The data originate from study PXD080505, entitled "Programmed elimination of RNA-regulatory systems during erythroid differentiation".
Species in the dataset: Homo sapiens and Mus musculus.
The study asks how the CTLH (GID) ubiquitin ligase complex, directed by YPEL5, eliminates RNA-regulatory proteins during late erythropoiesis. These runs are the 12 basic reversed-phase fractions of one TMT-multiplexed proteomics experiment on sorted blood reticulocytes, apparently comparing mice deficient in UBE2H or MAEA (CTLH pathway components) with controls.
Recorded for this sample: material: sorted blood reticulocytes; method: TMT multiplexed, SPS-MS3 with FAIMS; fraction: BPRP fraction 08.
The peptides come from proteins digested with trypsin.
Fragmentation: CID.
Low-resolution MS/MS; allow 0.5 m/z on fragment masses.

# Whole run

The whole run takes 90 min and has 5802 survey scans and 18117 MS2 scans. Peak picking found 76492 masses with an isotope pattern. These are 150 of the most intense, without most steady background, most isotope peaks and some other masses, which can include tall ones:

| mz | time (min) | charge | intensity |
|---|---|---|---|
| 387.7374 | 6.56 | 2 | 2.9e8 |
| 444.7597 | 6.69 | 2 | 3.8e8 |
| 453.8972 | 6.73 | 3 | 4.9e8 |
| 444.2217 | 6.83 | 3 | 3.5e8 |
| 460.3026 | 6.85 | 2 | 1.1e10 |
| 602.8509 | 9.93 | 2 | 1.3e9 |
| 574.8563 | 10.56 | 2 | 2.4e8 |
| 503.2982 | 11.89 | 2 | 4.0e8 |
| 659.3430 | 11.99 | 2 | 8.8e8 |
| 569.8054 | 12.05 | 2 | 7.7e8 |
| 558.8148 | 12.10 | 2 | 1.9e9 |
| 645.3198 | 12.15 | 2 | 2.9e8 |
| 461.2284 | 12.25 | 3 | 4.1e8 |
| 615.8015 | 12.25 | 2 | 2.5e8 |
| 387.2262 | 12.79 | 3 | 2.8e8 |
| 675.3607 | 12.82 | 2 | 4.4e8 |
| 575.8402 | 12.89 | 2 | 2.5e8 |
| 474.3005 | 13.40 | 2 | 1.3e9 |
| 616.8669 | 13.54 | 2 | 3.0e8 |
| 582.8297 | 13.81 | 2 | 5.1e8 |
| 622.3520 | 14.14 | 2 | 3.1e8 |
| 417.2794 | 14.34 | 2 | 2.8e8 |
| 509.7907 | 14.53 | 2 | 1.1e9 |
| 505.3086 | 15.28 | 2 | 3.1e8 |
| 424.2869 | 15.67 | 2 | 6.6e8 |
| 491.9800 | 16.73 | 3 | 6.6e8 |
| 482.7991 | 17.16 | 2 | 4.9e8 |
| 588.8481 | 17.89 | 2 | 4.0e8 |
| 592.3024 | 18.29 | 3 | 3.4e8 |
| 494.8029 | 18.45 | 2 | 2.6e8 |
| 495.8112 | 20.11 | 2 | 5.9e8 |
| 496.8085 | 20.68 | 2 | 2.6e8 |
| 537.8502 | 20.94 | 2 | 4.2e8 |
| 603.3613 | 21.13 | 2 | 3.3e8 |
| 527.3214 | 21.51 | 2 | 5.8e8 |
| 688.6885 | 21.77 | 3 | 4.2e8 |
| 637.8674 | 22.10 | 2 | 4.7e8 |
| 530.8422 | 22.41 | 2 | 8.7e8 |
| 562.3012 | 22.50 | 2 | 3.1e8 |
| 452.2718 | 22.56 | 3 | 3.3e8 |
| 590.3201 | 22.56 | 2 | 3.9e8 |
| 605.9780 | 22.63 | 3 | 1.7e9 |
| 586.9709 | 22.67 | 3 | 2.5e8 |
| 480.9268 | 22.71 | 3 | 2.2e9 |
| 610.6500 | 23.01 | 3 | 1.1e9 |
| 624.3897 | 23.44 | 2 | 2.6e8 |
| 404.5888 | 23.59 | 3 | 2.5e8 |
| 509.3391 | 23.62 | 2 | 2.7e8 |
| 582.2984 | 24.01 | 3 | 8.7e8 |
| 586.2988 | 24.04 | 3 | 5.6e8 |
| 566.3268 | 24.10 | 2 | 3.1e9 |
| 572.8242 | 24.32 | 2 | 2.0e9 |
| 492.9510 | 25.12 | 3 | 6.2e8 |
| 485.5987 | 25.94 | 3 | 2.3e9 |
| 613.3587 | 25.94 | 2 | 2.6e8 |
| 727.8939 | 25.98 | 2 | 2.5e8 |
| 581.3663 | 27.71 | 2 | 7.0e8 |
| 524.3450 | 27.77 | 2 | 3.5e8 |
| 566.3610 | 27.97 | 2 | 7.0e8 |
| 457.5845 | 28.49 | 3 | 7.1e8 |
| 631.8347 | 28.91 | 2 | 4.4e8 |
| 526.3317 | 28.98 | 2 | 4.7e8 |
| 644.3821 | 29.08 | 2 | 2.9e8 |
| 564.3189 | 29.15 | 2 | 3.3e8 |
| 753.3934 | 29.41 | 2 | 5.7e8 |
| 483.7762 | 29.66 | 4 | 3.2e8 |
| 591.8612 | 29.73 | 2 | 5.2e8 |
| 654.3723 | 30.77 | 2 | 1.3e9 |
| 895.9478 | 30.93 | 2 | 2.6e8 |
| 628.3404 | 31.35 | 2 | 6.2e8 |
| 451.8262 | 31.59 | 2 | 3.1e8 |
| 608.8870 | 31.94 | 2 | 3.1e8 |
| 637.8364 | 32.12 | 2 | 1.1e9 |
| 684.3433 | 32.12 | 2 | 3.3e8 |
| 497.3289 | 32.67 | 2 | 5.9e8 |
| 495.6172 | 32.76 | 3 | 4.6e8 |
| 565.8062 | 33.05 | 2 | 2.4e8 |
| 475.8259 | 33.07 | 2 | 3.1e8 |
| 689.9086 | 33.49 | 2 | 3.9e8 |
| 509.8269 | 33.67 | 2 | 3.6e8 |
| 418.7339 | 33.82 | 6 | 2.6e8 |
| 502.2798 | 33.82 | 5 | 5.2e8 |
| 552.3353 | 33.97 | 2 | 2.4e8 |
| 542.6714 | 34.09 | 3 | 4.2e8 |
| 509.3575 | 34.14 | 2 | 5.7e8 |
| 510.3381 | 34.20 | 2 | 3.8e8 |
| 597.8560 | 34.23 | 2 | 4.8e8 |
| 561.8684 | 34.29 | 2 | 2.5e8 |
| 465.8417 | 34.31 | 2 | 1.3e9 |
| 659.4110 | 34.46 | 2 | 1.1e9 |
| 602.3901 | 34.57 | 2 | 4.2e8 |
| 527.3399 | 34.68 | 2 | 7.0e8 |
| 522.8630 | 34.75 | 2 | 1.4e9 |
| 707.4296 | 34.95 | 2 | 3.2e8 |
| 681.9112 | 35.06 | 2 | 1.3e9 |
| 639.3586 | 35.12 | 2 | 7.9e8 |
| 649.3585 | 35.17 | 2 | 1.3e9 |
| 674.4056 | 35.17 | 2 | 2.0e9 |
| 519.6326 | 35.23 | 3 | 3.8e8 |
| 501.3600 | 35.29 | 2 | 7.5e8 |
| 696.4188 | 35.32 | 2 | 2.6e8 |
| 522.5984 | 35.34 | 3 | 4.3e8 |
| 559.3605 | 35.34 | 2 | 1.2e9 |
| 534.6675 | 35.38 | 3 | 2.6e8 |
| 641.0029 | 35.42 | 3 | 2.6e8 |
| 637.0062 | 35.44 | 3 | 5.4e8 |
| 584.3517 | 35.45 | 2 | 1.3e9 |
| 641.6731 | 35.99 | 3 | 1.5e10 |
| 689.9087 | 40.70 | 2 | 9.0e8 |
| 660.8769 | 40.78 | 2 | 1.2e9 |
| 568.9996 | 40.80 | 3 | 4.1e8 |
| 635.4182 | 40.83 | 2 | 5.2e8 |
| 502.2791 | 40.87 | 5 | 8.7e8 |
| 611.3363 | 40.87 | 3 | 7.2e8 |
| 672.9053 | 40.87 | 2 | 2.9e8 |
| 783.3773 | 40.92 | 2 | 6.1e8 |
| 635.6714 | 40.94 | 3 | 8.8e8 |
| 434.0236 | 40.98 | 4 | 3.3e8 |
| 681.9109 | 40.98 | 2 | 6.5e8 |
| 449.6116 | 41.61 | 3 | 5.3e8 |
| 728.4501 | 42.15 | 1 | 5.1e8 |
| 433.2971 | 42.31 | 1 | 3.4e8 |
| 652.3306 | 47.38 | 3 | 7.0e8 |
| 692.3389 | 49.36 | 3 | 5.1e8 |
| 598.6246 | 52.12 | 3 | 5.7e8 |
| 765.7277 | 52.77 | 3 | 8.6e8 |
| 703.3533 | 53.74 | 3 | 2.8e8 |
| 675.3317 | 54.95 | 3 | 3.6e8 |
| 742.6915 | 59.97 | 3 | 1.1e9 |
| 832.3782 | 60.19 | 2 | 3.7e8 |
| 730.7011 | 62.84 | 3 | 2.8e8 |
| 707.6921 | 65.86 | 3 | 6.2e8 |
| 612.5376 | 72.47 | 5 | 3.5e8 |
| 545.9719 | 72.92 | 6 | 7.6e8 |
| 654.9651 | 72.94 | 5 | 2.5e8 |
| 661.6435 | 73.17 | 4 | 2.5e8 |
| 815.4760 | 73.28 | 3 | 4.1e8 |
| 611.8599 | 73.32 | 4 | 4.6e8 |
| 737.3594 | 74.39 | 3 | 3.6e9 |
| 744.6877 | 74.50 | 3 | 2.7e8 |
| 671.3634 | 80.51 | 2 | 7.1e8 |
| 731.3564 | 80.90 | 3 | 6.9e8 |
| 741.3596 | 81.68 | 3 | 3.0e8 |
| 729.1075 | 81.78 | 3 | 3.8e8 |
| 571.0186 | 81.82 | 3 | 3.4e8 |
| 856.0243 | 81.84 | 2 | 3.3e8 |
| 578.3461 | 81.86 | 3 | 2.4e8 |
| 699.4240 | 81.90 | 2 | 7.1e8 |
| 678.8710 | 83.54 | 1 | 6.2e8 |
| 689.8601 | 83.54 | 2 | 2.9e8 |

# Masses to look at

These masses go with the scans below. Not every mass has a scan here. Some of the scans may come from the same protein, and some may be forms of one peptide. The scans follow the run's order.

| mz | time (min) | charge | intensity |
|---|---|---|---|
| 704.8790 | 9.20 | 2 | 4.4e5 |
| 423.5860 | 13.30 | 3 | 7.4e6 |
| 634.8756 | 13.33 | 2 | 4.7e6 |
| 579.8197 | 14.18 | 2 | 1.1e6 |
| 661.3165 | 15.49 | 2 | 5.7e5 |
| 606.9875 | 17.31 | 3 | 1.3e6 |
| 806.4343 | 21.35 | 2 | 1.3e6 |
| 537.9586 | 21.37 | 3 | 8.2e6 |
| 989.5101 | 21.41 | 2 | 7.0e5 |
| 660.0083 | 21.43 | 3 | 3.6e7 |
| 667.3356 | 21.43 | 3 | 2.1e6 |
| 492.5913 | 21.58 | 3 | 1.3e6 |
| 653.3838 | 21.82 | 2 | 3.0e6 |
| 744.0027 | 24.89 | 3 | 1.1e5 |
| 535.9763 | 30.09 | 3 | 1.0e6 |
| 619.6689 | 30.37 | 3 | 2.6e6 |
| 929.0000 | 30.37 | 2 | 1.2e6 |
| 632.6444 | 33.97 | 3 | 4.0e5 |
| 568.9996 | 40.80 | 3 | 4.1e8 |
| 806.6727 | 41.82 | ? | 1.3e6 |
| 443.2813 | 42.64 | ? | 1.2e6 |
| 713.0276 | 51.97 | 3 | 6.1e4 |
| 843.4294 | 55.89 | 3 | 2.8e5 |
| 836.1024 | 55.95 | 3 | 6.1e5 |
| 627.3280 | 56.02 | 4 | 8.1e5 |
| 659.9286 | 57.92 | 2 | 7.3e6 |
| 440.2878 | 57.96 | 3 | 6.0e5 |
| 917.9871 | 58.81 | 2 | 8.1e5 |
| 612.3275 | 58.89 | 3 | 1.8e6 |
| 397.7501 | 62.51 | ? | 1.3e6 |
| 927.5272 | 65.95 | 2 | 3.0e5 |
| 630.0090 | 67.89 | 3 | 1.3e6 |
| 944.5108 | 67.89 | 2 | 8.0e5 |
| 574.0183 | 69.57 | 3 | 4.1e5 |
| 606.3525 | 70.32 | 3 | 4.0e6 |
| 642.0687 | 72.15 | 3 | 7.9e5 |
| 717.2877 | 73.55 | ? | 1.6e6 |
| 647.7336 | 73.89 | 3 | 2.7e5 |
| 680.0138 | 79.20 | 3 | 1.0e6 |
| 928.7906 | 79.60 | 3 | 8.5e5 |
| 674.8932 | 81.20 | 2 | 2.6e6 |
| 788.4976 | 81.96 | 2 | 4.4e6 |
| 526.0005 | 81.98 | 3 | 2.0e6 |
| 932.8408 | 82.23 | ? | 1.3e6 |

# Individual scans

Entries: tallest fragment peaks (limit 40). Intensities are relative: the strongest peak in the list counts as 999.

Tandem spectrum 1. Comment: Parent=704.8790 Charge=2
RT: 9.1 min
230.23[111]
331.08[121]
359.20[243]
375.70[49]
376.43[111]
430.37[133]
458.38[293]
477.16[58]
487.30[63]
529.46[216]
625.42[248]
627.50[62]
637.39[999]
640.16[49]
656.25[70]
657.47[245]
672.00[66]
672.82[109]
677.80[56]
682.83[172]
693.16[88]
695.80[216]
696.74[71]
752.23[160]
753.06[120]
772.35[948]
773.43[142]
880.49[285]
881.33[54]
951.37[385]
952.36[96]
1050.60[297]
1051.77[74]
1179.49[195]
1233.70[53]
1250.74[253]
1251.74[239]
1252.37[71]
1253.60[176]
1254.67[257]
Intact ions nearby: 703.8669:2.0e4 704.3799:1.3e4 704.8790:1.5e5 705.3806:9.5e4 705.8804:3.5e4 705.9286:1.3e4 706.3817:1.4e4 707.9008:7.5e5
Candidates, best first:
1. [+229.1629]-EVAQDC[+57.0215]TK[+229.1629] 0.99
Source protein: Mitochondrial import receptor subunit TOM70 (Tomm70, Q9CZW5)
Ions assigned: 637.39 [y3], 772.35 [b5], 951.37 [y6], 1050.60 [y7], 458.38 [b2], 880.49 [y5], 657.47 [b4], 359.20 [b1], 695.80 [p-H2O++], 529.46 [b3], 752.23 [y4], 773.43 [b5 isotope], 430.37 [a2], 331.08 [a1], 376.43 [y1], 952.36 [y6 isotope], 1051.77 [y7 isotope], 477.16 [y2], 881.33 [y5 isotope]

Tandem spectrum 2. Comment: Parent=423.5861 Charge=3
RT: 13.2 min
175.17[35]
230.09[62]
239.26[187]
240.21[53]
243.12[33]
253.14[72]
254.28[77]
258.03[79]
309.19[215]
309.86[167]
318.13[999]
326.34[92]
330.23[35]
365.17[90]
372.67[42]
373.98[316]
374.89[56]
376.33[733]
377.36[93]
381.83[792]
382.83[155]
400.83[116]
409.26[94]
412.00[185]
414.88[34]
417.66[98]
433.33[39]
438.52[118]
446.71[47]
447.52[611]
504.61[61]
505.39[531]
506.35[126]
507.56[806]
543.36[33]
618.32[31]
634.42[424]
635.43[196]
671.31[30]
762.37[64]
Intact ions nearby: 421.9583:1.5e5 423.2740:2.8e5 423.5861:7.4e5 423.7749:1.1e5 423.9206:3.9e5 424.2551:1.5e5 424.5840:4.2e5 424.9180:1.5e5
Candidates, best first:
1. [+229.1629]-IYQAGMK[+229.1629] 0.85
2. none of these 0.15
Source protein: Protein sel-1 homolog 1 (Sel1l, Q9Z2G6)
Ions assigned: 318.13 [y4++], 381.83 [b5++], 376.33 [y1], 447.52 [b6++], 634.42 [b3], 438.52 [b6-H2O++], 417.66 [p-H2O+++], 377.36 [y1 isotope], 762.37 [b5]

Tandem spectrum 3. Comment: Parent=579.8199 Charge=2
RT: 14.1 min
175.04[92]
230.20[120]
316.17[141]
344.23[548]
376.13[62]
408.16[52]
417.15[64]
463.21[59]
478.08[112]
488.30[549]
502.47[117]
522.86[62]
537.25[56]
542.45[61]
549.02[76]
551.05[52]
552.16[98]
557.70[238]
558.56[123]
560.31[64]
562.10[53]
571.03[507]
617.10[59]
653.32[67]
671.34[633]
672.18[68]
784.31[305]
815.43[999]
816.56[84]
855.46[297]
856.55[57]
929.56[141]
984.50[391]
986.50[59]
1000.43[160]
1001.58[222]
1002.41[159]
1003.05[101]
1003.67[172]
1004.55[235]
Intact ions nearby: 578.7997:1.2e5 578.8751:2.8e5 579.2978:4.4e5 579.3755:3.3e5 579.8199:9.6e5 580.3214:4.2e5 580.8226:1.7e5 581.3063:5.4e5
Candidates, best first:
1. [+229.1629]-NPTELAER 0.99
Source protein: HECT domain E3 ubiquitin protein ligase 4 (Hectd4, E9Q2E4)
Ions assigned: 815.43 [y7], 671.34 [b4], 488.30 [y4], 344.23 [b1], 571.03 [p-H2O++], 984.50 [b7], 784.31 [b5], 855.46 [b6], 316.17 [a1], 175.04 [y1], 816.56 [y7 isotope], 672.18 [b4 isotope], 653.32 [b4-H2O], 542.45 [b3], 856.55 [b6 isotope], 408.16 [y7++]

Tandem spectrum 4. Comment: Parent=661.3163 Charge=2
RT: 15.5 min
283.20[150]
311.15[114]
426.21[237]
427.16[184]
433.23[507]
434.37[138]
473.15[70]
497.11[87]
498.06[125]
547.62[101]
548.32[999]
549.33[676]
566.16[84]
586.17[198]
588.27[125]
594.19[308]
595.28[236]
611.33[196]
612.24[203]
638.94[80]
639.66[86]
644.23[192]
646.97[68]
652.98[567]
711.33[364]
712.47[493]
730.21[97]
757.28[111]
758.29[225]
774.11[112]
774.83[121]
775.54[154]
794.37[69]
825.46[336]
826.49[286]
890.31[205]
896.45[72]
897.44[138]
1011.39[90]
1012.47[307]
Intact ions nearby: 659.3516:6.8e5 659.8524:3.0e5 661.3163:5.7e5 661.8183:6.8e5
Candidates, best first:
1. FYDANYDGK[+229.1629] 0.99
Source protein: Microtubule-associated protein RP/EB family member 2 (Mapre2, Q8R001)
Ions assigned: 548.32 [y3], 433.23 [y2], 711.33 [y4], 825.46 [y5], 594.19 [b5-NH3], 426.21 [b3], 611.33 [b5], 283.20 [a2], 434.37 [y2 isotope], 311.15 [b2], 757.28 [b6-NH3], 1011.39 [y7], 497.11 [b4], 896.45 [y6]

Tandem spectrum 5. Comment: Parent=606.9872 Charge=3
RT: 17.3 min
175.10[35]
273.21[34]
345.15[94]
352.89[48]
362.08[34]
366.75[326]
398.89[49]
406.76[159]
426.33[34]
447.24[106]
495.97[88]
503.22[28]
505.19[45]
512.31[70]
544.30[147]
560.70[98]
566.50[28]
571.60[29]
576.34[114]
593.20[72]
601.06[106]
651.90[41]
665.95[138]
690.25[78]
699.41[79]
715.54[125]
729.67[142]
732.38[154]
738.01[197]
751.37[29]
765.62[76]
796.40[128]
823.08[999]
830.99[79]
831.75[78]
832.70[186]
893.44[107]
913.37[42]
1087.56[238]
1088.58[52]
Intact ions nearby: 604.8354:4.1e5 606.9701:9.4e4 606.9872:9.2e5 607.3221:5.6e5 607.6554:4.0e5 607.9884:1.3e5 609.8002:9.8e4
Candidates, best first:
1. [+229.1629]-DC[+57.0215]ARPPPPPLQADR 0.99
Source protein: HECT domain E3 ubiquitin protein ligase 4 (Hectd4, E9Q2E4)
Ions assigned: 823.08 [b13++], 366.75 [b4++], 1087.56 [y10], 738.01 [y13++], 732.38 [b4], 544.30 [y10++], 729.67 [b11++ or y13-NH3++], 665.95 [b10++], 796.40 [y7], 576.34 [b3], 893.44 [y8], 447.24 [y8++], 560.70 [b8++], 345.15 [b1], 495.97 [y9++], 699.41 [y6], 765.62 [b12++], 512.31 [b7++], 1088.58 [y10 isotope], 398.89 [y7++], 505.19 [b2], 175.10 [y1], 503.22 [b7-H2O++]

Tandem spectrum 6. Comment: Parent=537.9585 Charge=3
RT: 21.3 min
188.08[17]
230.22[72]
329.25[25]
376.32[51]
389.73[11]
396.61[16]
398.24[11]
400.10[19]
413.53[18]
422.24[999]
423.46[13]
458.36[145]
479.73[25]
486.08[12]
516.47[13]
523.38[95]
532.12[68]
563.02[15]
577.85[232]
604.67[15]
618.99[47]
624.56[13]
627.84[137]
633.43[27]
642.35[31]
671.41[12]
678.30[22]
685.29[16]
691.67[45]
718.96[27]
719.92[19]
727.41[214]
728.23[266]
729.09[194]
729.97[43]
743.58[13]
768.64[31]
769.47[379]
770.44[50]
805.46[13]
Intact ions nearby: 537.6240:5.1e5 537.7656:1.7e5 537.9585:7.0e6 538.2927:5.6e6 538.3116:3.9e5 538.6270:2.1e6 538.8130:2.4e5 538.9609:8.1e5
Candidates, best first:
1. [+229.1629]-VEPVDASGTEK[+229.1629] and a sodium ion in place of a proton (+21.982 Da), position not fixed by the fragments 0.90
Source protein: 4-trimethylaminobutyraldehyde dehydrogenase (Aldh9a1, Q9JLJ2)
Ions assigned: 422.24 [y6++], 769.47 [b5], 577.85 [y9++], 458.36 [b2], 532.12 [p-H2O+++], 376.32 [y1], 770.44 [b5 isotope], 618.99 [b10++], 642.35 [y10++], 633.43 [y10-H2O++], 329.25 [b1], 479.73 [y7++]

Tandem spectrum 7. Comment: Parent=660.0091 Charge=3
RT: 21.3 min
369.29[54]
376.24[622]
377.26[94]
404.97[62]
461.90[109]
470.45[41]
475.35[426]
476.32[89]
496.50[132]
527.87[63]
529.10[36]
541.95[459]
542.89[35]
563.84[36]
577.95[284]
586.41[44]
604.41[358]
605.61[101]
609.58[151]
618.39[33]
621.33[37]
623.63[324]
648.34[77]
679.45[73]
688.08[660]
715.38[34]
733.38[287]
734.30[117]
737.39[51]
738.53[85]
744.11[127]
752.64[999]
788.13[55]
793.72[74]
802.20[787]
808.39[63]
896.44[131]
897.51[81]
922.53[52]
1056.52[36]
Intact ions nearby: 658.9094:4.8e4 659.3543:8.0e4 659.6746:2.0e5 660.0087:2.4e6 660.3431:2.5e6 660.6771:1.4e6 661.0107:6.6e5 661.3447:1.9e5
Candidates, best first:
1. [+229.1629]-HELQANC[+57.0215]YEEVK[+229.1629] 0.99
Source protein: Cofilin-1 (Cfl1, P18760)
Ions assigned: 752.64 [b10++], 802.20 [b11++], 688.08 [b9++], 376.24 [y1], 541.95 [b7++], 475.35 [y2], 604.41 [y3], 623.63 [b8++], 733.38 [y4], 896.44 [y5], 734.30 [y4 isotope], 461.90 [b6++], 605.61 [y3 isotope], 377.26 [y1 isotope], 476.32 [y2 isotope], 897.51 [y5 isotope], 808.39 [b5], 369.29 [b4++], 922.53 [b6], 737.39 [b4], 586.41 [y3-H2O], 621.33 [y8++], 1056.52 [y6], 715.38 [y4-H2O]

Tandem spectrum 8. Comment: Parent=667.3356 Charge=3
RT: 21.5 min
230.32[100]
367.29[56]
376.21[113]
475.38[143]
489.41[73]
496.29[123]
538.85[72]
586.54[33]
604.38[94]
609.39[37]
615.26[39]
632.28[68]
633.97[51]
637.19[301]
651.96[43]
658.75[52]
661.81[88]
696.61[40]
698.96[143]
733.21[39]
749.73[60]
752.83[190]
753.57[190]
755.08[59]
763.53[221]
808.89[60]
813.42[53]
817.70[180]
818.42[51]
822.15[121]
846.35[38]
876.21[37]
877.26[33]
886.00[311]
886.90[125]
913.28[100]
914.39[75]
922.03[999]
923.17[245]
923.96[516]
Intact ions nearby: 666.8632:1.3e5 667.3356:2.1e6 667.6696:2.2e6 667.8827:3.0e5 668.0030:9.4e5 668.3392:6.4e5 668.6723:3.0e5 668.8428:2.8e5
Candidates, best first: no peptide assigned

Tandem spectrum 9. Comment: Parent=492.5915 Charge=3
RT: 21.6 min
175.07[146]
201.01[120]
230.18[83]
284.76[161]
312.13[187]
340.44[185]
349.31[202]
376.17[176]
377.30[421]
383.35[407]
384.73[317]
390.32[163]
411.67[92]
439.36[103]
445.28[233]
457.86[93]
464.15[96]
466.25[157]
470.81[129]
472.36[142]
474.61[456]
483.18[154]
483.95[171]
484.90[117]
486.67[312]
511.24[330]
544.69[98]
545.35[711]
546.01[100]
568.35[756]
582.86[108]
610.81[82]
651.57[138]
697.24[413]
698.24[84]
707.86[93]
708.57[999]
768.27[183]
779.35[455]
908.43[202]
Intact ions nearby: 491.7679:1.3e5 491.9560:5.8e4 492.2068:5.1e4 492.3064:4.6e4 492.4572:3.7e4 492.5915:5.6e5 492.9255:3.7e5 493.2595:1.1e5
Candidates, best first:
1. [+229.1629]-PFAYAEGQAHR 0.99
Source protein: HECT domain E3 ubiquitin protein ligase 4 (Hectd4, E9Q2E4)
Ions assigned: 708.57 [b4], 568.35 [y5], 545.35 [b3], 779.35 [b5], 697.24 [y6], 383.35 [y3], 511.24 [y4], 384.73 [y7++], 486.67 [p-H2O+++], 908.43 [b6], 349.31 [y6++], 312.13 [y2], 768.27 [y7], 390.32 [b5++], 284.76 [y5++], 466.25 [y8++], 483.18 [b7++], 175.07 [y1], 651.57 [b10++], 582.86 [b9++], 698.24 [y6 isotope]

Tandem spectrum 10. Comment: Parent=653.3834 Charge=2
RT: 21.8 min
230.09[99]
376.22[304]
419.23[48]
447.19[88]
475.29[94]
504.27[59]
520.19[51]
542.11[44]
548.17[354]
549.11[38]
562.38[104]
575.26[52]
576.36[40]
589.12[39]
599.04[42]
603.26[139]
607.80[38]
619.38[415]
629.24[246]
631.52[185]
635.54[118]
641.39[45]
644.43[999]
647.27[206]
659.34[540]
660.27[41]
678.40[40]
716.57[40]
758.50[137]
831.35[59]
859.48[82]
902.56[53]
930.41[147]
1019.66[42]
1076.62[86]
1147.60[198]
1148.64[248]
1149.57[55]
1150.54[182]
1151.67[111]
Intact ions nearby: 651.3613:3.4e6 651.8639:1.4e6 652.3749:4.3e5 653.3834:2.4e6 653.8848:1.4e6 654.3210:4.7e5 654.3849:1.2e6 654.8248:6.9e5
Candidates, best first:
1. [+229.1629]-GC[+57.0215]TVPSVK[+229.1629] 0.99
Source protein: Ubiquitin carboxyl-terminal hydrolase 45 (Usp45, Q8K387)
Ions assigned: 644.43 [p-H2O++], 659.34 [y4], 548.17 [b3], 376.22 [y1], 629.24 [b4-H2O], 647.27 [b4], 930.41 [b7], 758.50 [y5], 562.38 [y3], 475.29 [y2], 447.19 [b2], 859.48 [y6], 831.35 [b6], 520.19 [a3], 419.23 [a2], 641.39 [y4-H2O], 1019.66 [y7], 660.27 [y4 isotope], 549.11 [b3 isotope]

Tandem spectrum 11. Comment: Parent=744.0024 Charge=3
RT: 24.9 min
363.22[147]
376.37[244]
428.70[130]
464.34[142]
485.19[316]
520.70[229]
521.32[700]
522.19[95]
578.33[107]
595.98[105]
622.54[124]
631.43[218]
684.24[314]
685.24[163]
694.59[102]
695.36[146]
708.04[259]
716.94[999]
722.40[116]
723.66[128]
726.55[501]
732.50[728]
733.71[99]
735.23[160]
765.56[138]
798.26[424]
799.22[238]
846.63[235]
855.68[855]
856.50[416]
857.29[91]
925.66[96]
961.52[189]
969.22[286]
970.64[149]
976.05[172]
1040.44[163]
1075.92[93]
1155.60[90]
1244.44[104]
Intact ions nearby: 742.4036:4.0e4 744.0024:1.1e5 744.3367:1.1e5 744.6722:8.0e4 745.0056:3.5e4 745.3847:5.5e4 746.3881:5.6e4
Candidates, best first:
1. [+229.1629]-GSM[+15.9949]YDGLADNYNYGTTSR 0.99
Source protein: Plakophilin-1 (PKP1, Q13835, Homo sapiens)
Ions assigned: 855.68 [y15++ or b13++], 521.32 [y5 or b3], 798.26 [y7], 485.19 [b7++], 684.24 [y6 or b4], 708.04 [b11-H2O++ or y13-NH3++], 846.63 [b13-H2O++ or y15-H2O++], 631.43 [y11++], 961.52 [y8], 976.05 [b16-H2O++], 1040.44 [b8], 363.22 [y3], 464.34 [y4], 578.33 [b9++], 595.98 [y10++], 925.66 [b15-H2O++], 1155.60 [b9]

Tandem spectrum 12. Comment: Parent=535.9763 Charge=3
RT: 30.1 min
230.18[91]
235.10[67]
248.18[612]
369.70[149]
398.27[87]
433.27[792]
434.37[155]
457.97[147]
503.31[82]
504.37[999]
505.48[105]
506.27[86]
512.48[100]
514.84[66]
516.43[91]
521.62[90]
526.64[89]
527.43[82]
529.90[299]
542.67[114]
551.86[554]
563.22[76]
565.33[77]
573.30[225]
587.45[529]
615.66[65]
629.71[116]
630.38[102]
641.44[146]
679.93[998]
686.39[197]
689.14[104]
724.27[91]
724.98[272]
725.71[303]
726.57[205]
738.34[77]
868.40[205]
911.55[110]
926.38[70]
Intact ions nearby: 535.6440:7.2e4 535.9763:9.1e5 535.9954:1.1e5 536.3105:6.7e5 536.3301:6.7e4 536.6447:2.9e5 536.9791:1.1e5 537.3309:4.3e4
Candidates, best first:
1. [+229.1629]-AYISFGPHAGK[+229.1629] 0.99
Source protein: Large ribosomal subunit protein eL14 (Rpl14, Q9CR57)
Ions assigned: 504.37 [y3], 433.27 [y2], 551.86 [b8++], 587.45 [b9++], 868.40 [b6], 434.37 [y2 isotope], 369.70 [y5++], 641.44 [y4], 505.48 [y3 isotope], 398.27 [y6++], 738.34 [y5], 615.66 [b10++]

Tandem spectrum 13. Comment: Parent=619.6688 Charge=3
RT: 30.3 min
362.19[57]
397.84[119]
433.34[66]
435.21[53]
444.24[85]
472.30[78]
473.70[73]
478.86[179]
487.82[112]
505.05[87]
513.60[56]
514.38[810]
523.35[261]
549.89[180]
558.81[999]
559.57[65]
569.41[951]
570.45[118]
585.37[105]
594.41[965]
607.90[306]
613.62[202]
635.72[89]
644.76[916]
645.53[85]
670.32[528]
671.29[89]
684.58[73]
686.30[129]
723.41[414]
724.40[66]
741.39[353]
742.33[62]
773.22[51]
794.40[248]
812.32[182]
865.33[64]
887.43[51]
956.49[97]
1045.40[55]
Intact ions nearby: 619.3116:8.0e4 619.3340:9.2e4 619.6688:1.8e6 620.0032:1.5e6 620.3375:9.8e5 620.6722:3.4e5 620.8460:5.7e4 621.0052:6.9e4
Candidates, best first:
1. [+229.1629]-VEVESGGSAAATPPLSR 0.99
Source protein: TSC22 domain family protein 4 (Tsc22d4, Q9EQN3)
Ions assigned: 558.81 [b10++], 594.41 [b11++], 569.41 [y5], 644.76 [b12++], 514.38 [y11++], 670.32 [y6], 741.39 [y7], 523.35 [b9++], 794.40 [y8-H2O], 613.62 [p-H2O+++], 812.32 [y8 or b6-H2O], 549.89 [b10-H2O++], 478.86 [b8-H2O++], 686.30 [b4], 397.84 [y8-H2O++], 570.45 [y5 isotope], 487.82 [b8++], 585.37 [b11-H2O++], 956.49 [b8-H2O], 671.29 [y6 isotope], 635.72 [b12-H2O++], 444.24 [b7++], 472.30 [y4], 433.34 [y9-H2O++], 865.33 [y9-H2O], 742.33 [y7 isotope], 1045.40 [b9], 773.22 [b5], 887.43 [b7]

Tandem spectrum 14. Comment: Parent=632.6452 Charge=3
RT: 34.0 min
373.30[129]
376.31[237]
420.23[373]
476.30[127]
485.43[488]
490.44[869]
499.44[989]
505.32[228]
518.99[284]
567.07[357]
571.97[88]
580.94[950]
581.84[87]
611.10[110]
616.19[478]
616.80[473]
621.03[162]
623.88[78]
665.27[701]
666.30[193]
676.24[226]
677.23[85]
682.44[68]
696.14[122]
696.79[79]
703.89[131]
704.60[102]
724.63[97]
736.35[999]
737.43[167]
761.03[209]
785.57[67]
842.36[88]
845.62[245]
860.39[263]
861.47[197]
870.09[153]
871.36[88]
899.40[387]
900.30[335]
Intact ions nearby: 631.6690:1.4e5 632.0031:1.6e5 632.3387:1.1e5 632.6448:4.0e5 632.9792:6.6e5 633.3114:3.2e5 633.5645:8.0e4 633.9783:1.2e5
Candidates, best first:
1. [+229.1629]-MEWPSHYAC[+57.0215]EK[+229.1629] 0.99
Source protein: Flap endonuclease GEN homolog 1 (Gen1, Q8BMI4)
Ions assigned: 736.35 [y4], 499.44 [b6++], 580.94 [b7++], 665.27 [y3], 616.19 [b8++], 899.40 [y5], 518.99 [y6++], 860.39 [b5], 376.31 [y1], 505.32 [y2], 676.24 [b3], 761.03 [b10++], 666.30 [y3 isotope], 737.43 [y4 isotope], 703.89 [y9++], 696.14 [b9++], 611.10 [y8++], 571.97 [b7-H2O++], 842.36 [b5-H2O], 677.23 [b3 isotope]

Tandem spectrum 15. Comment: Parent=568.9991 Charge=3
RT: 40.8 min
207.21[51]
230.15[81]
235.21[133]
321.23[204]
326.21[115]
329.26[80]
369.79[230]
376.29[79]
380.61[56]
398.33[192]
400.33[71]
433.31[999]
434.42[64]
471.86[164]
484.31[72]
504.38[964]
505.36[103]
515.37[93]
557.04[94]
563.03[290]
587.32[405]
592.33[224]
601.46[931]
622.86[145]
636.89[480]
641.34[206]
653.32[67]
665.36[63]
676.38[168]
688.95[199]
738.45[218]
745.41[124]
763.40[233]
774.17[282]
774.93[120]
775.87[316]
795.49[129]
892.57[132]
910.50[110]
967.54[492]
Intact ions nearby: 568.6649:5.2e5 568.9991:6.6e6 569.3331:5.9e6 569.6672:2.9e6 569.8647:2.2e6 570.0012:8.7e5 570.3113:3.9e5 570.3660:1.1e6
Compared with scan 12, the neutral mass is about 99.07 Da heavier. Recurring here: that scan's y2, y3, y4, y5, y5++ and y6++. Shifted by that mass, divided by the ion's charge: scan 12's b6 to 967.54 (b7 here), b8++ to 601.46 (b9++ here), b9++ to 636.89 (b10++ here), b10++ to 665.36 (b11++ here).
Candidates, best first:
1. [+229.1629]-VAYISFGPHAGK[+229.1629] 0.99
Source protein: Large ribosomal subunit protein eL14 (Rpl14, Q9CR57)
Ions assigned: 433.31 [y2], 504.38 [y3], 601.46 [b9++], 967.54 [b7], 636.89 [b10++], 763.40 [b5], 369.79 [y5++], 592.33 [b9-H2O++], 738.45 [y5], 641.34 [y4], 321.23 [y4++], 688.95 [y11++], 398.33 [y6++], 676.38 [b4], 471.86 [y7++], 795.49 [y6], 745.41 [b5-H2O], 910.50 [b6], 505.36 [y3 isotope], 515.37 [y8++], 329.26 [b1], 376.29 [y1], 484.31 [b7++], 400.33 [b2], 653.32 [y10++], 434.42 [y2 isotope], 665.36 [b11++]

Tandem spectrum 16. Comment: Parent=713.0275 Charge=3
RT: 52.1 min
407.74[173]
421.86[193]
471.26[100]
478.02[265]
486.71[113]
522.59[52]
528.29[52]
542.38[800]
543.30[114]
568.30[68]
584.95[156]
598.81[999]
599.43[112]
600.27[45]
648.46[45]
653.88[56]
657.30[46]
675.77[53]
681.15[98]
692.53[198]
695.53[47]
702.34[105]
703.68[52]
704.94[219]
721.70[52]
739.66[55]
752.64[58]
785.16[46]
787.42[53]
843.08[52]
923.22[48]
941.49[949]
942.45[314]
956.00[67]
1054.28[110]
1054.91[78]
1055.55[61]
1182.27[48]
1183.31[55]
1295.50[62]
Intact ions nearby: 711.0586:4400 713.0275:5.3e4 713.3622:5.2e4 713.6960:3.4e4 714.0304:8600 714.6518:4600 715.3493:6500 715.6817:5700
Candidates, best first:
1. [+229.1629]-SMAGEHIQLPGGSFGYTR 0.90
Source protein: 4-trimethylaminobutyraldehyde dehydrogenase (Aldh9a1, Q9JLJ2)
Ions assigned: 598.81 [b9++], 941.49 [y9], 542.38 [b8++], 942.45 [y9 isotope], 478.02 [y4-H2O or b7++], 421.86 [b6++], 1054.28 [y10], 471.26 [y9++], 1295.50 [y12], 675.77 [b11++], 787.42 [y7], 1182.27 [y11], 648.46 [y12++]

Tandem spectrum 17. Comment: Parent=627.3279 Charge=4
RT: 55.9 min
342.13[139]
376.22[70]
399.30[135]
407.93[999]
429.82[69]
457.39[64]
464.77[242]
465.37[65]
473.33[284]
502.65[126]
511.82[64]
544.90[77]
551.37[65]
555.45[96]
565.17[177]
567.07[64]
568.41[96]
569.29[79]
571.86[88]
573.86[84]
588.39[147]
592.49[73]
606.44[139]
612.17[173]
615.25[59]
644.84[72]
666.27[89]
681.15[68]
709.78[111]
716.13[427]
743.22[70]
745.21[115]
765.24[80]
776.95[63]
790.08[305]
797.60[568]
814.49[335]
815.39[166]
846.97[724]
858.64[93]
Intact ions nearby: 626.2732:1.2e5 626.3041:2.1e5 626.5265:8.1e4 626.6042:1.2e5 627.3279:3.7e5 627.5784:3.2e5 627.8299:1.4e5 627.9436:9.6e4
Candidates, best first:
1. [+229.1629]-EQGATVLC[+57.0215]GGEVYVPEDPK[+229.1629] 0.99
Source protein: 4-trimethylaminobutyraldehyde dehydrogenase (Aldh9a1, Q9JLJ2)
Ions assigned: 407.93 [y5++], 797.60 [b13++], 716.13 [b12++], 814.49 [y5], 790.08 [y12++], 473.33 [y2], 464.77 [b7++], 588.39 [y3], 709.78 [y11++], 666.27 [b11++], 376.22 [y1], 457.39 [y6++], 615.25 [b4]

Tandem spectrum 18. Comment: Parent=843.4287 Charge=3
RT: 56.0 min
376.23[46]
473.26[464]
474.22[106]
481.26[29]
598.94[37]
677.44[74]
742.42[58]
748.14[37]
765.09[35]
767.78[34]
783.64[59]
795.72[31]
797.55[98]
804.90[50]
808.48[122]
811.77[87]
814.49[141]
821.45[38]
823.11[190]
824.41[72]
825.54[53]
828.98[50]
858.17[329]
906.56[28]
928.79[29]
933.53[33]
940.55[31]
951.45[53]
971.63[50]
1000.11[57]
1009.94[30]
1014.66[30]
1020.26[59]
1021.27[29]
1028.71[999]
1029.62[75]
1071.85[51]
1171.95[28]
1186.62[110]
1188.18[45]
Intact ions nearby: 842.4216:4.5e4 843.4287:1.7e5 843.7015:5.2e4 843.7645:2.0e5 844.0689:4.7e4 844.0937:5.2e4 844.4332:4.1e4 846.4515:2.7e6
Candidates, best first:
1. [+229.1629]-EQGATVLC[+57.0215]GGEVYVPEDPK[+229.1629] with a sodium ion in place of a proton (+21.982 Da); the site is not settled 0.40
2. none of these 0.60
Source protein: 4-trimethylaminobutyraldehyde dehydrogenase (Aldh9a1, Q9JLJ2), if the peptide is right
Ions assigned: 1028.71 [b17++], 473.26 [y2], 858.17 [b14++], 814.49 [y5], 808.48 [b13++], 474.22 [y2 isotope], 797.55 [b6-H2O or y5-NH3], 677.44 [b11++], 376.23 [y1], 906.56 [b15++]

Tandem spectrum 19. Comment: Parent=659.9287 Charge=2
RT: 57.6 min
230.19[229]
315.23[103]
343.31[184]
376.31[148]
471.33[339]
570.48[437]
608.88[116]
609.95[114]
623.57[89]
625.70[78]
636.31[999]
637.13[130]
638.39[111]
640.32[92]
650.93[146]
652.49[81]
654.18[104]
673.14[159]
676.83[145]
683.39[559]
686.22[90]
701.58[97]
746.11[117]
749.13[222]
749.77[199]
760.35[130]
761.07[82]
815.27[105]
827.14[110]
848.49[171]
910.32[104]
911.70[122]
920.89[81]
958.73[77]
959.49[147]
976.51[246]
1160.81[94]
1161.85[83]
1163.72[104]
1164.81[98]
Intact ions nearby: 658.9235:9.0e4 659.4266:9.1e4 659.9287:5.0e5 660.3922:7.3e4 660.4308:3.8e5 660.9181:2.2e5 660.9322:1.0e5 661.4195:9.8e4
Candidates, best first:
1. [+229.1629]-IQVLPYK[+229.1629] 0.95
Source protein: Xaa-Pro aminopeptidase 1 (Xpnpep1, Q6P1B1)
Ions assigned: 636.31 [y3], 683.39 [b4], 570.48 [b3], 471.33 [b2], 976.51 [y6], 343.31 [b1], 848.49 [y5], 376.31 [y1], 959.49 [y6-NH3], 650.93 [p-H2O++], 637.13 [y3 isotope], 315.23 [a1], 958.73 [y6-H2O]

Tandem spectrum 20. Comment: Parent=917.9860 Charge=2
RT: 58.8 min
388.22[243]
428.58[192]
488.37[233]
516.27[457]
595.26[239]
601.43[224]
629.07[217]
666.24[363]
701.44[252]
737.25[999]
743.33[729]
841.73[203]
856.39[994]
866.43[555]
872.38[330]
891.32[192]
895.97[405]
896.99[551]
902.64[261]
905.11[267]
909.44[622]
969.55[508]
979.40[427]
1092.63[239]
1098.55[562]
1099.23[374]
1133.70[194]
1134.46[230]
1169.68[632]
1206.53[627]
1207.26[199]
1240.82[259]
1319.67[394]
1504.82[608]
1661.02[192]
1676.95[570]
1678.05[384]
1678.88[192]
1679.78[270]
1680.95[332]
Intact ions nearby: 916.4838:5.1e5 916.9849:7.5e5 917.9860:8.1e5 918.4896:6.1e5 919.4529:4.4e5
Candidates, best first:
1. [+229.1629]-TGQLNLIEAAC[+57.0215]YPR 0.99
Source protein: HECT domain E3 ubiquitin protein ligase 4 (Hectd4, E9Q2E4)
Ions assigned: 737.25 [y6], 856.39 [b6], 743.33 [b5], 1169.68 [b9], 1206.53 [y10], 1504.82 [y13], 1098.55 [b8], 866.43 [y7], 969.55 [b7], 516.27 [b3], 979.40 [y8], 1319.67 [y11], 666.24 [y5], 1240.82 [b10], 388.22 [b2], 595.26 [y4], 1092.63 [y9], 488.37 [a3], 601.43 [a4]

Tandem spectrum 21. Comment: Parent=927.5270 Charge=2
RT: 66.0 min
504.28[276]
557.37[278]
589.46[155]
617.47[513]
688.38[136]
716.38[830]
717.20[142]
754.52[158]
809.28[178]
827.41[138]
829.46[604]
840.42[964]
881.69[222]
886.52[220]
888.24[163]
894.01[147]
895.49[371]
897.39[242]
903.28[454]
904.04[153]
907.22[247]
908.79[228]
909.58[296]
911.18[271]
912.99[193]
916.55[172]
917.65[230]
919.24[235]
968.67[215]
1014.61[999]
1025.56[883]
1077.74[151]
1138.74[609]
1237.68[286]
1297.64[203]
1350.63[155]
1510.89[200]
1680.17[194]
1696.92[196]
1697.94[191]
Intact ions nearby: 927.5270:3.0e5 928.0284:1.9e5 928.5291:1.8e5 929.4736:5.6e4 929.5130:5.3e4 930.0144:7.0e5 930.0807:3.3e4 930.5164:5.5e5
Candidates, best first:
1. [+229.1629]-NC[+57.0215]LVLGQPGEALVVR 0.99
Source protein: Thymidine kinase, cytosolic (Tk1, P04184)
Ions assigned: 1014.61 [b7], 840.42 [y8], 1025.56 [y10], 716.38 [b4], 1138.74 [y11], 829.46 [b5], 617.47 [b3], 1237.68 [y12], 557.37 [y5], 504.28 [b2], 886.52 [b6], 968.67 [y9], 1297.64 [b10], 1510.89 [y14], 589.46 [a3], 1350.63 [b11-H2O or y13], 717.20 [b4 isotope], 688.38 [a4]

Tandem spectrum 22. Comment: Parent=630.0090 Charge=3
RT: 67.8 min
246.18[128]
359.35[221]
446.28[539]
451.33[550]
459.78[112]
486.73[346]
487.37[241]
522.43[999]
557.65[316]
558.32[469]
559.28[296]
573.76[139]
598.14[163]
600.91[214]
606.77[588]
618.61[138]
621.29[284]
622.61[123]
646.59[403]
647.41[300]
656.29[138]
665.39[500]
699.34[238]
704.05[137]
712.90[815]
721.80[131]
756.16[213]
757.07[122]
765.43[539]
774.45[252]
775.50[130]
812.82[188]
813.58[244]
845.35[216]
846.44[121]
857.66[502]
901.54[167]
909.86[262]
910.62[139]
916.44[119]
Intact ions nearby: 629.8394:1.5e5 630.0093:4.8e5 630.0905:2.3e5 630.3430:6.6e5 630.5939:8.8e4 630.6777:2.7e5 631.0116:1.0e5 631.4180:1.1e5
Candidates, best first:
1. [+229.1629]-SPDPFGAAAAQSLSLAR 0.99
Source protein: TSC22 domain family protein 4 (Tsc22d4, Q9EQN3)
Ions assigned: 522.43 [b9++], 712.90 [b13-H2O++], 765.43 [b14++], 446.28 [y4], 857.66 [b16++], 665.39 [b12++], 646.59 [y6], 486.73 [b8++], 557.65 [b10++], 774.45 [y7], 359.35 [y3], 845.35 [y8], 901.54 [b7], 656.29 [b12-H2O++], 721.80 [b13++], 775.50 [y7 isotope], 246.18 [y2], 846.44 [y8 isotope], 916.44 [y9]

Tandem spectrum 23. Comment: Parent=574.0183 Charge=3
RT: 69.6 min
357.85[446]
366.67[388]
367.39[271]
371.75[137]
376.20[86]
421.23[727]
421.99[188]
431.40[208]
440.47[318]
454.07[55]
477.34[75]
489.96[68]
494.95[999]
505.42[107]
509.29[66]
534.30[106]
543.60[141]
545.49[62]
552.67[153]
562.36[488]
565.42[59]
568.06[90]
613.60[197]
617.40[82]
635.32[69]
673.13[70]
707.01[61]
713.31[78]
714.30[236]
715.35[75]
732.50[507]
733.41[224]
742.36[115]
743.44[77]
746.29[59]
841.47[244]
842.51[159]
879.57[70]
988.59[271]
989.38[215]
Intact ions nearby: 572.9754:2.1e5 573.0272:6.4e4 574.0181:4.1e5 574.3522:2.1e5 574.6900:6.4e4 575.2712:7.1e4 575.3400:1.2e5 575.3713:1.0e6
Candidates, best first:
1. [+229.1629]-IAVSAAVFPTGTK[+229.1629] 0.99
Source protein: Xaa-Pro aminopeptidase 1 (Xpnpep1, Q6P1B1)
Ions assigned: 494.95 [b8++], 421.23 [b7++], 732.50 [y5], 366.67 [y5++], 440.47 [y6++], 988.59 [b8], 841.47 [b7], 714.30 [y5-H2O], 733.41 [y5 isotope], 431.40 [y6-H2O++], 613.60 [b11-H2O++], 842.51 [b7 isotope], 543.60 [b9++], 371.75 [b6++], 742.36 [b6], 534.30 [y3], 568.06 [p-H2O+++], 376.20 [y1], 617.40 [y4-H2O], 477.34 [y2], 879.57 [y6], 673.13 [b12++], 635.32 [y4], 489.96 [y7++]

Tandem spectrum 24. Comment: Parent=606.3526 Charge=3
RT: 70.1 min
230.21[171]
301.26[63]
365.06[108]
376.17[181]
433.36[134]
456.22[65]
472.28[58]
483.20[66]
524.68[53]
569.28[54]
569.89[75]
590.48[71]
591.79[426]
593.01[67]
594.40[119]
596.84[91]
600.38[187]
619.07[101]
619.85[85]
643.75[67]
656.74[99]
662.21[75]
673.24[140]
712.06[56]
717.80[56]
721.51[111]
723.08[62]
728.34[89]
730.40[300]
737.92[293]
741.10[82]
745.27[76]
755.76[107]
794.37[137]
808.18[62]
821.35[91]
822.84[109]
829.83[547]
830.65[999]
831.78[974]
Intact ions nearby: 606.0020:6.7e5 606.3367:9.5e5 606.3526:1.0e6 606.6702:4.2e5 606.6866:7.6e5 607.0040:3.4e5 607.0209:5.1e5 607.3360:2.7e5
Candidates, best first:
1. [+229.1629]-LLIVSTSPYSEK[+229.1629] plus a sodium ion in place of a proton (+21.982 Da), site not determined 0.35
2. none of these 0.65
Source protein: RuvB-like 2 (Ruvbl2, Q9WTM5), if the peptide is right
Ions assigned: 737.92 [y11++], 600.38 [p-H2O+++], 376.17 [y1], 721.51 [b11++], 456.22 [b2], 569.28 [b3]

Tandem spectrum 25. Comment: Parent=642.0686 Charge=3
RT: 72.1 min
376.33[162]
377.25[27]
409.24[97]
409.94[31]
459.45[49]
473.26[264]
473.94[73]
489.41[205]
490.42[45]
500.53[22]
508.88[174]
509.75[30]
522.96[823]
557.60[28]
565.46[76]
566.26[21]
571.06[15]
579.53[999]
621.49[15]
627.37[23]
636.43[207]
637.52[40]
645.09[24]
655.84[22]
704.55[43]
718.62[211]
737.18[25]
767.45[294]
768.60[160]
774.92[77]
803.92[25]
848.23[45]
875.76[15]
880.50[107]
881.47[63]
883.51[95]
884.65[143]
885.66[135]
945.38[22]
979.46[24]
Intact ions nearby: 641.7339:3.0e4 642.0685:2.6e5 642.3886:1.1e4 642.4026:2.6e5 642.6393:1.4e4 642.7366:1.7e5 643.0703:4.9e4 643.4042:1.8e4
Candidates, best first:
1. [+229.1629]-K[+229.1629]TEQVIMFLK[+229.1629] 0.99
Source protein: Serine/threonine-protein phosphatase 6 regulatory subunit 2 (Ppp6r2, Q8R3Q2)
Ions assigned: 579.53 [b6++], 522.96 [b5++], 767.45 [y4], 473.26 [b4++], 718.62 [b8++], 636.43 [y3], 489.41 [y2], 376.33 [y1], 768.60 [y4 isotope], 880.50 [y5], 409.24 [b3++], 774.92 [b9++], 881.47 [y5 isotope], 637.52 [y3 isotope], 377.25 [y1 isotope], 645.09 [b7++]

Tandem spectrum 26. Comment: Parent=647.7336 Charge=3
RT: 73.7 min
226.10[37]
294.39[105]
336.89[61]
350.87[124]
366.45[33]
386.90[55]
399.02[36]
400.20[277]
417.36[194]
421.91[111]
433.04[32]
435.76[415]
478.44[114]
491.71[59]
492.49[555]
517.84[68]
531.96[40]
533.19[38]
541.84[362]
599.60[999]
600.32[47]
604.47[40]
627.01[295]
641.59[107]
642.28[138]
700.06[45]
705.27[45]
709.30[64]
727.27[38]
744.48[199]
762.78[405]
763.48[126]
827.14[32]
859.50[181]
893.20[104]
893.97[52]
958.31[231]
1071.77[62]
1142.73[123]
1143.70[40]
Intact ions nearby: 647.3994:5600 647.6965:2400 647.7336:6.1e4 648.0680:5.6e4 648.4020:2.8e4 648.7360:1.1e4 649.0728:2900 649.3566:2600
Candidates, best first:
1. [+229.1629]-K[+229.1629]LVAIVDVIDQNR 0.99
Source protein: Large ribosomal subunit protein eL14 (Rpl14, Q9CR57)
Ions assigned: 599.60 [b7++], 492.49 [b5++], 435.76 [b4++], 762.78 [b10++], 541.84 [b6++], 400.20 [y3-NH3 or b3++], 744.48 [y6], 417.36 [y3], 859.50 [y7], 350.87 [b2++], 1142.73 [y10], 294.39 [b1++], 1071.77 [y9], 1143.70 [y10 isotope], 827.14 [b11++]

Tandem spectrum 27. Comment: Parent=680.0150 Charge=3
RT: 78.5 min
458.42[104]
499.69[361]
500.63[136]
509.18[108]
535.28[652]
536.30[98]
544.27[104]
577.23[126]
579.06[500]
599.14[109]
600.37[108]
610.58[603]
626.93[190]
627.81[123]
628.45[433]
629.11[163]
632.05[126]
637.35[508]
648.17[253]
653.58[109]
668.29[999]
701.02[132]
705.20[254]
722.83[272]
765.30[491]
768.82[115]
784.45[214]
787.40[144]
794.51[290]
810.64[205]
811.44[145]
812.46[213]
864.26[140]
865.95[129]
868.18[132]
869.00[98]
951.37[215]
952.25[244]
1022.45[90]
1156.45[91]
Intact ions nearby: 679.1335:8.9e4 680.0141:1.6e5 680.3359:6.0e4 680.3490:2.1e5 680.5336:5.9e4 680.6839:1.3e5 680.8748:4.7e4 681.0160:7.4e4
Candidates, best first:
1. [+229.1629]-TMDPLQTASVQWFER 0.99
Source protein: Adenylosuccinate lyase (Adsl, P54822)
Ions assigned: 535.28 [b8-H2O++], 637.35 [y4 or b10++], 765.30 [y5], 628.45 [b10-H2O++], 499.69 [b7-H2O++], 794.51 [b12++], 951.37 [y7], 787.40 [b5], 864.26 [y6], 868.18 [b13++], 577.23 [b3], 509.18 [b7++], 544.27 [b8++], 1022.45 [y8]

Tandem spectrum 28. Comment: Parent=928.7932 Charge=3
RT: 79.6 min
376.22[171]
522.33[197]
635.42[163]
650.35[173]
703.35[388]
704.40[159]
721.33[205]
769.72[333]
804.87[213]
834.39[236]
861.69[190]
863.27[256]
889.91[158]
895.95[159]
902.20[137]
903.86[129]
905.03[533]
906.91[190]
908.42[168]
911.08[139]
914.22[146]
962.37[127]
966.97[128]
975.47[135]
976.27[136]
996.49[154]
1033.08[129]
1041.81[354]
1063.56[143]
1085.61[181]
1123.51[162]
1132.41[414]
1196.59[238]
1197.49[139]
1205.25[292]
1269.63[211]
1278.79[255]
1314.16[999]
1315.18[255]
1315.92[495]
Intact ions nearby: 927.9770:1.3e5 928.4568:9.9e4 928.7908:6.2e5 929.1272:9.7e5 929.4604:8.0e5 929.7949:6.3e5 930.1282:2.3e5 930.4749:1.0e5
Candidates, best first: no confident match

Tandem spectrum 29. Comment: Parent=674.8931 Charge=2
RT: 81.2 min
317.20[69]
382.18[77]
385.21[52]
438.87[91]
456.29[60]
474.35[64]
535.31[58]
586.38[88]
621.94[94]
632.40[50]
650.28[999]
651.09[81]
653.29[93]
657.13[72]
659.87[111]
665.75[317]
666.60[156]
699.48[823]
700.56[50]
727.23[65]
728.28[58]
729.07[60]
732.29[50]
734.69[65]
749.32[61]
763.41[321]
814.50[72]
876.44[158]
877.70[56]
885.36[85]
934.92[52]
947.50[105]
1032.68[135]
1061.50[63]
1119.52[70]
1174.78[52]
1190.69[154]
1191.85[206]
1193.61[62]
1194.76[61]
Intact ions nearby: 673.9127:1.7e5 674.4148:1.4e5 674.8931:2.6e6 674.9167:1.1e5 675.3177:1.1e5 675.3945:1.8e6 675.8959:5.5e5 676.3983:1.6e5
Candidates, best first:
1. [+229.1629]-SFADLIANLR 0.99
Source protein: ATP-binding cassette sub-family C member 4 (Abcc4, E9Q236)
Ions assigned: 650.28 [b4], 699.48 [y6], 763.41 [b5], 665.75 [p-H2O++], 876.44 [b6], 1032.68 [y9], 947.50 [b7], 586.38 [y5], 885.36 [y8], 651.09 [b4 isotope], 814.50 [y7], 317.20 [b1], 1061.50 [b8], 456.29 [y4-NH3], 535.31 [b3], 385.21 [y3-NH3], 1174.78 [b9], 700.56 [y6 isotope], 632.40 [b4-H2O]

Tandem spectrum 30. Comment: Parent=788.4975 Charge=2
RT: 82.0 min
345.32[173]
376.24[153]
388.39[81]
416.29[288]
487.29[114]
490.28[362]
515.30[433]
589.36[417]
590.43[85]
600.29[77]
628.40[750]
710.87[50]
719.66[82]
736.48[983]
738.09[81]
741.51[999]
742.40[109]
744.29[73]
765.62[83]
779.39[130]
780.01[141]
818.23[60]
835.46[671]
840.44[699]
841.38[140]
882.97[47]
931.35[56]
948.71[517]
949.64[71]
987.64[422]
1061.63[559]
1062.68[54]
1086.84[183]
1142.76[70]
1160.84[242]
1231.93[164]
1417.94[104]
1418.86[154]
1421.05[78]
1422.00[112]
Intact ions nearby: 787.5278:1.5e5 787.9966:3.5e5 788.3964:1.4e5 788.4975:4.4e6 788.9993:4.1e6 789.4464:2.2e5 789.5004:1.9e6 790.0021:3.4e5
Candidates, best first:
1. [+229.1629]-DAVLLVFVNK[+229.1629] 0.99
Source protein: ADP-ribosylation factor 2 (Arf2, Q8BSL7)
Ions assigned: 741.51 [b5], 736.48 [y4], 628.40 [b4], 840.44 [b6], 835.46 [y5], 1061.63 [y7], 948.71 [y6], 515.30 [b3], 987.64 [b7], 589.36 [y3], 490.28 [y2], 416.29 [b2], 1160.84 [y8], 1086.84 [b8], 345.32 [b1], 1231.93 [y9], 376.24 [y1], 841.38 [b6 isotope], 779.39 [p-H2O++], 487.29 [a3], 742.40 [b5 isotope], 590.43 [y3 isotope], 388.39 [a2], 600.29 [a4], 949.64 [y6 isotope], 1142.76 [y8-H2O], 1062.68 [y7 isotope]

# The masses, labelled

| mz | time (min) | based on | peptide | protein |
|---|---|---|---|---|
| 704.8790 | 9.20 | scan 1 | [+229.1629]-EVAQDC[+57.0215]TK[+229.1629] | Tomm70 |
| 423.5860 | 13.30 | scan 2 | [+229.1629]-IYQAGMK[+229.1629] | Sel1l |
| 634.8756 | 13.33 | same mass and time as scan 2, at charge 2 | [+229.1629]-IYQAGMK[+229.1629] | Sel1l |
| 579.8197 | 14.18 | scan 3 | [+229.1629]-NPTELAER | Hectd4 |
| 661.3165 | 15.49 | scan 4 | FYDANYDGK[+229.1629] | Mapre2 |
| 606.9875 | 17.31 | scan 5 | [+229.1629]-DC[+57.0215]ARPPPPPLQADR | Hectd4 |
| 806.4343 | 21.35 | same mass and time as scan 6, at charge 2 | [+229.1629]-VEPVDASGTEK[+229.1629] plus a sodium ion in place of a proton (+21.982 Da), site not determined | Aldh9a1 |
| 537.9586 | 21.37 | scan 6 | [+229.1629]-VEPVDASGTEK[+229.1629] with a sodium ion in place of a proton (+21.982 Da) (unlocalised) | Aldh9a1 |
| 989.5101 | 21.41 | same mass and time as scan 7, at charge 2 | [+229.1629]-HELQANC[+57.0215]YEEVK[+229.1629] | Cfl1 |
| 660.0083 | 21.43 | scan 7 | [+229.1629]-HELQANC[+57.0215]YEEVK[+229.1629] | Cfl1 |
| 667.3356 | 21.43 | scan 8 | unassigned | - |
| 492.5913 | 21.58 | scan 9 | [+229.1629]-PFAYAEGQAHR | Hectd4 |
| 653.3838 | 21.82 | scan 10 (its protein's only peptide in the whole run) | [+229.1629]-GC[+57.0215]TVPSVK[+229.1629] | Usp45 (rests on one peptide) |
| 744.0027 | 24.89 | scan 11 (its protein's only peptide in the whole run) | [+229.1629]-GSM[+15.9949]YDGLADNYNYGTTSR | PKP1 (rests on one peptide) |
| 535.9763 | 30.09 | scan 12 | [+229.1629]-AYISFGPHAGK[+229.1629] | Rpl14 |
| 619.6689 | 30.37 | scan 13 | [+229.1629]-VEVESGGSAAATPPLSR | Tsc22d4 |
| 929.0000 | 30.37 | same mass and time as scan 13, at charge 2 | [+229.1629]-VEVESGGSAAATPPLSR | Tsc22d4 |
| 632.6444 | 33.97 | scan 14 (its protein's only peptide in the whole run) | [+229.1629]-MEWPSHYAC[+57.0215]EK[+229.1629] | Gen1 (rests on one peptide) |
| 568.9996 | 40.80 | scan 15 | [+229.1629]-VAYISFGPHAGK[+229.1629] | Rpl14 |
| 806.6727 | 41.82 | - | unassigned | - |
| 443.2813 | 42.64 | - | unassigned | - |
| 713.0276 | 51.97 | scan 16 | [+229.1629]-SMAGEHIQLPGGSFGYTR | Aldh9a1 |
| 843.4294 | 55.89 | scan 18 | [+229.1629]-EQGATVLC[+57.0215]GGEVYVPEDPK[+229.1629] plus a sodium ion in place of a proton (+21.982 Da), site not determined (only a guess) | Aldh9a1, if the peptide is right |
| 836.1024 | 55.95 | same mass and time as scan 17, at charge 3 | [+229.1629]-EQGATVLC[+57.0215]GGEVYVPEDPK[+229.1629] | Aldh9a1 |
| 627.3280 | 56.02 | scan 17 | [+229.1629]-EQGATVLC[+57.0215]GGEVYVPEDPK[+229.1629] | Aldh9a1 |
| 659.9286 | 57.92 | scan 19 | [+229.1629]-IQVLPYK[+229.1629] | Xpnpep1 |
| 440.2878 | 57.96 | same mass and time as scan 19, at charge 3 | [+229.1629]-IQVLPYK[+229.1629] | Xpnpep1 |
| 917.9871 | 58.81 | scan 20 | [+229.1629]-TGQLNLIEAAC[+57.0215]YPR | Hectd4 |
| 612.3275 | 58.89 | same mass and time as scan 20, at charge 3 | [+229.1629]-TGQLNLIEAAC[+57.0215]YPR | Hectd4 |
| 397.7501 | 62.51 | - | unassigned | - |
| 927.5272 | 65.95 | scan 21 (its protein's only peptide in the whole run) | [+229.1629]-NC[+57.0215]LVLGQPGEALVVR | Tk1 (rests on one peptide) |
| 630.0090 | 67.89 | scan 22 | [+229.1629]-SPDPFGAAAAQSLSLAR | Tsc22d4 |
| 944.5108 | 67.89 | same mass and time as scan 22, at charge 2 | [+229.1629]-SPDPFGAAAAQSLSLAR | Tsc22d4 |
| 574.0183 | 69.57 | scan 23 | [+229.1629]-IAVSAAVFPTGTK[+229.1629] | Xpnpep1 |
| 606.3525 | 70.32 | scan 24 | [+229.1629]-LLIVSTSPYSEK[+229.1629] with a sodium ion in place of a proton (+21.982 Da) (unlocalised) (only a guess) | Ruvbl2, if the peptide is right |
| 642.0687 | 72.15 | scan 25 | [+229.1629]-K[+229.1629]TEQVIMFLK[+229.1629] | Ppp6r2 |
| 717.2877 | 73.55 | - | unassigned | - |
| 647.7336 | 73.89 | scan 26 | [+229.1629]-K[+229.1629]LVAIVDVIDQNR | Rpl14 |
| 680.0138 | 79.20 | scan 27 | [+229.1629]-TMDPLQTASVQWFER | Adsl |
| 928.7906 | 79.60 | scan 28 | unassigned | - |
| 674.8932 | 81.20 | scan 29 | [+229.1629]-SFADLIANLR | Abcc4 |
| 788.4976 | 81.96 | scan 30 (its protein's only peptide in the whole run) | [+229.1629]-DAVLLVFVNK[+229.1629] | Arf2 (rests on one peptide) |
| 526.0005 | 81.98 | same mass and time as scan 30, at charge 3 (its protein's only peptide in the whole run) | [+229.1629]-DAVLLVFVNK[+229.1629] | Arf2 (rests on one peptide) |
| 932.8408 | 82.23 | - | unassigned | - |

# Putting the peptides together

- Scans 3, 5, 9 and 20: 4 peptides of HECT domain E3 ubiquitin protein ligase 4 (Hectd4, E9Q2E4). These scans cover residues 70-77, 2344-2357, 2556-2566 and 3053-3066 of its 4418 residues.
- Scans 6, 16 and 17: 3 peptides of 4-trimethylaminobutyraldehyde dehydrogenase (Aldh9a1, Q9JLJ2). These scans cover residues 20-30, 126-143 and 348-366 of its 494 residues. Scan 18 may belong here too.
- Scans 12, 15 and 26: 3 peptides of Large ribosomal subunit protein eL14 (Rpl14, Q9CR57). These scans cover residues 12-35 of its 217 residues.
- Scans 13 and 22: 2 peptides of TSC22 domain family protein 4 (Tsc22d4, Q9EQN3). These scans cover residues 212-228 and 271-287 of its 387 residues.
- Scans 19 and 23: 2 peptides of Xaa-Pro aminopeptidase 1 (Xpnpep1, Q6P1B1). These scans cover residues 263-269 and 452-464 of its 623 residues.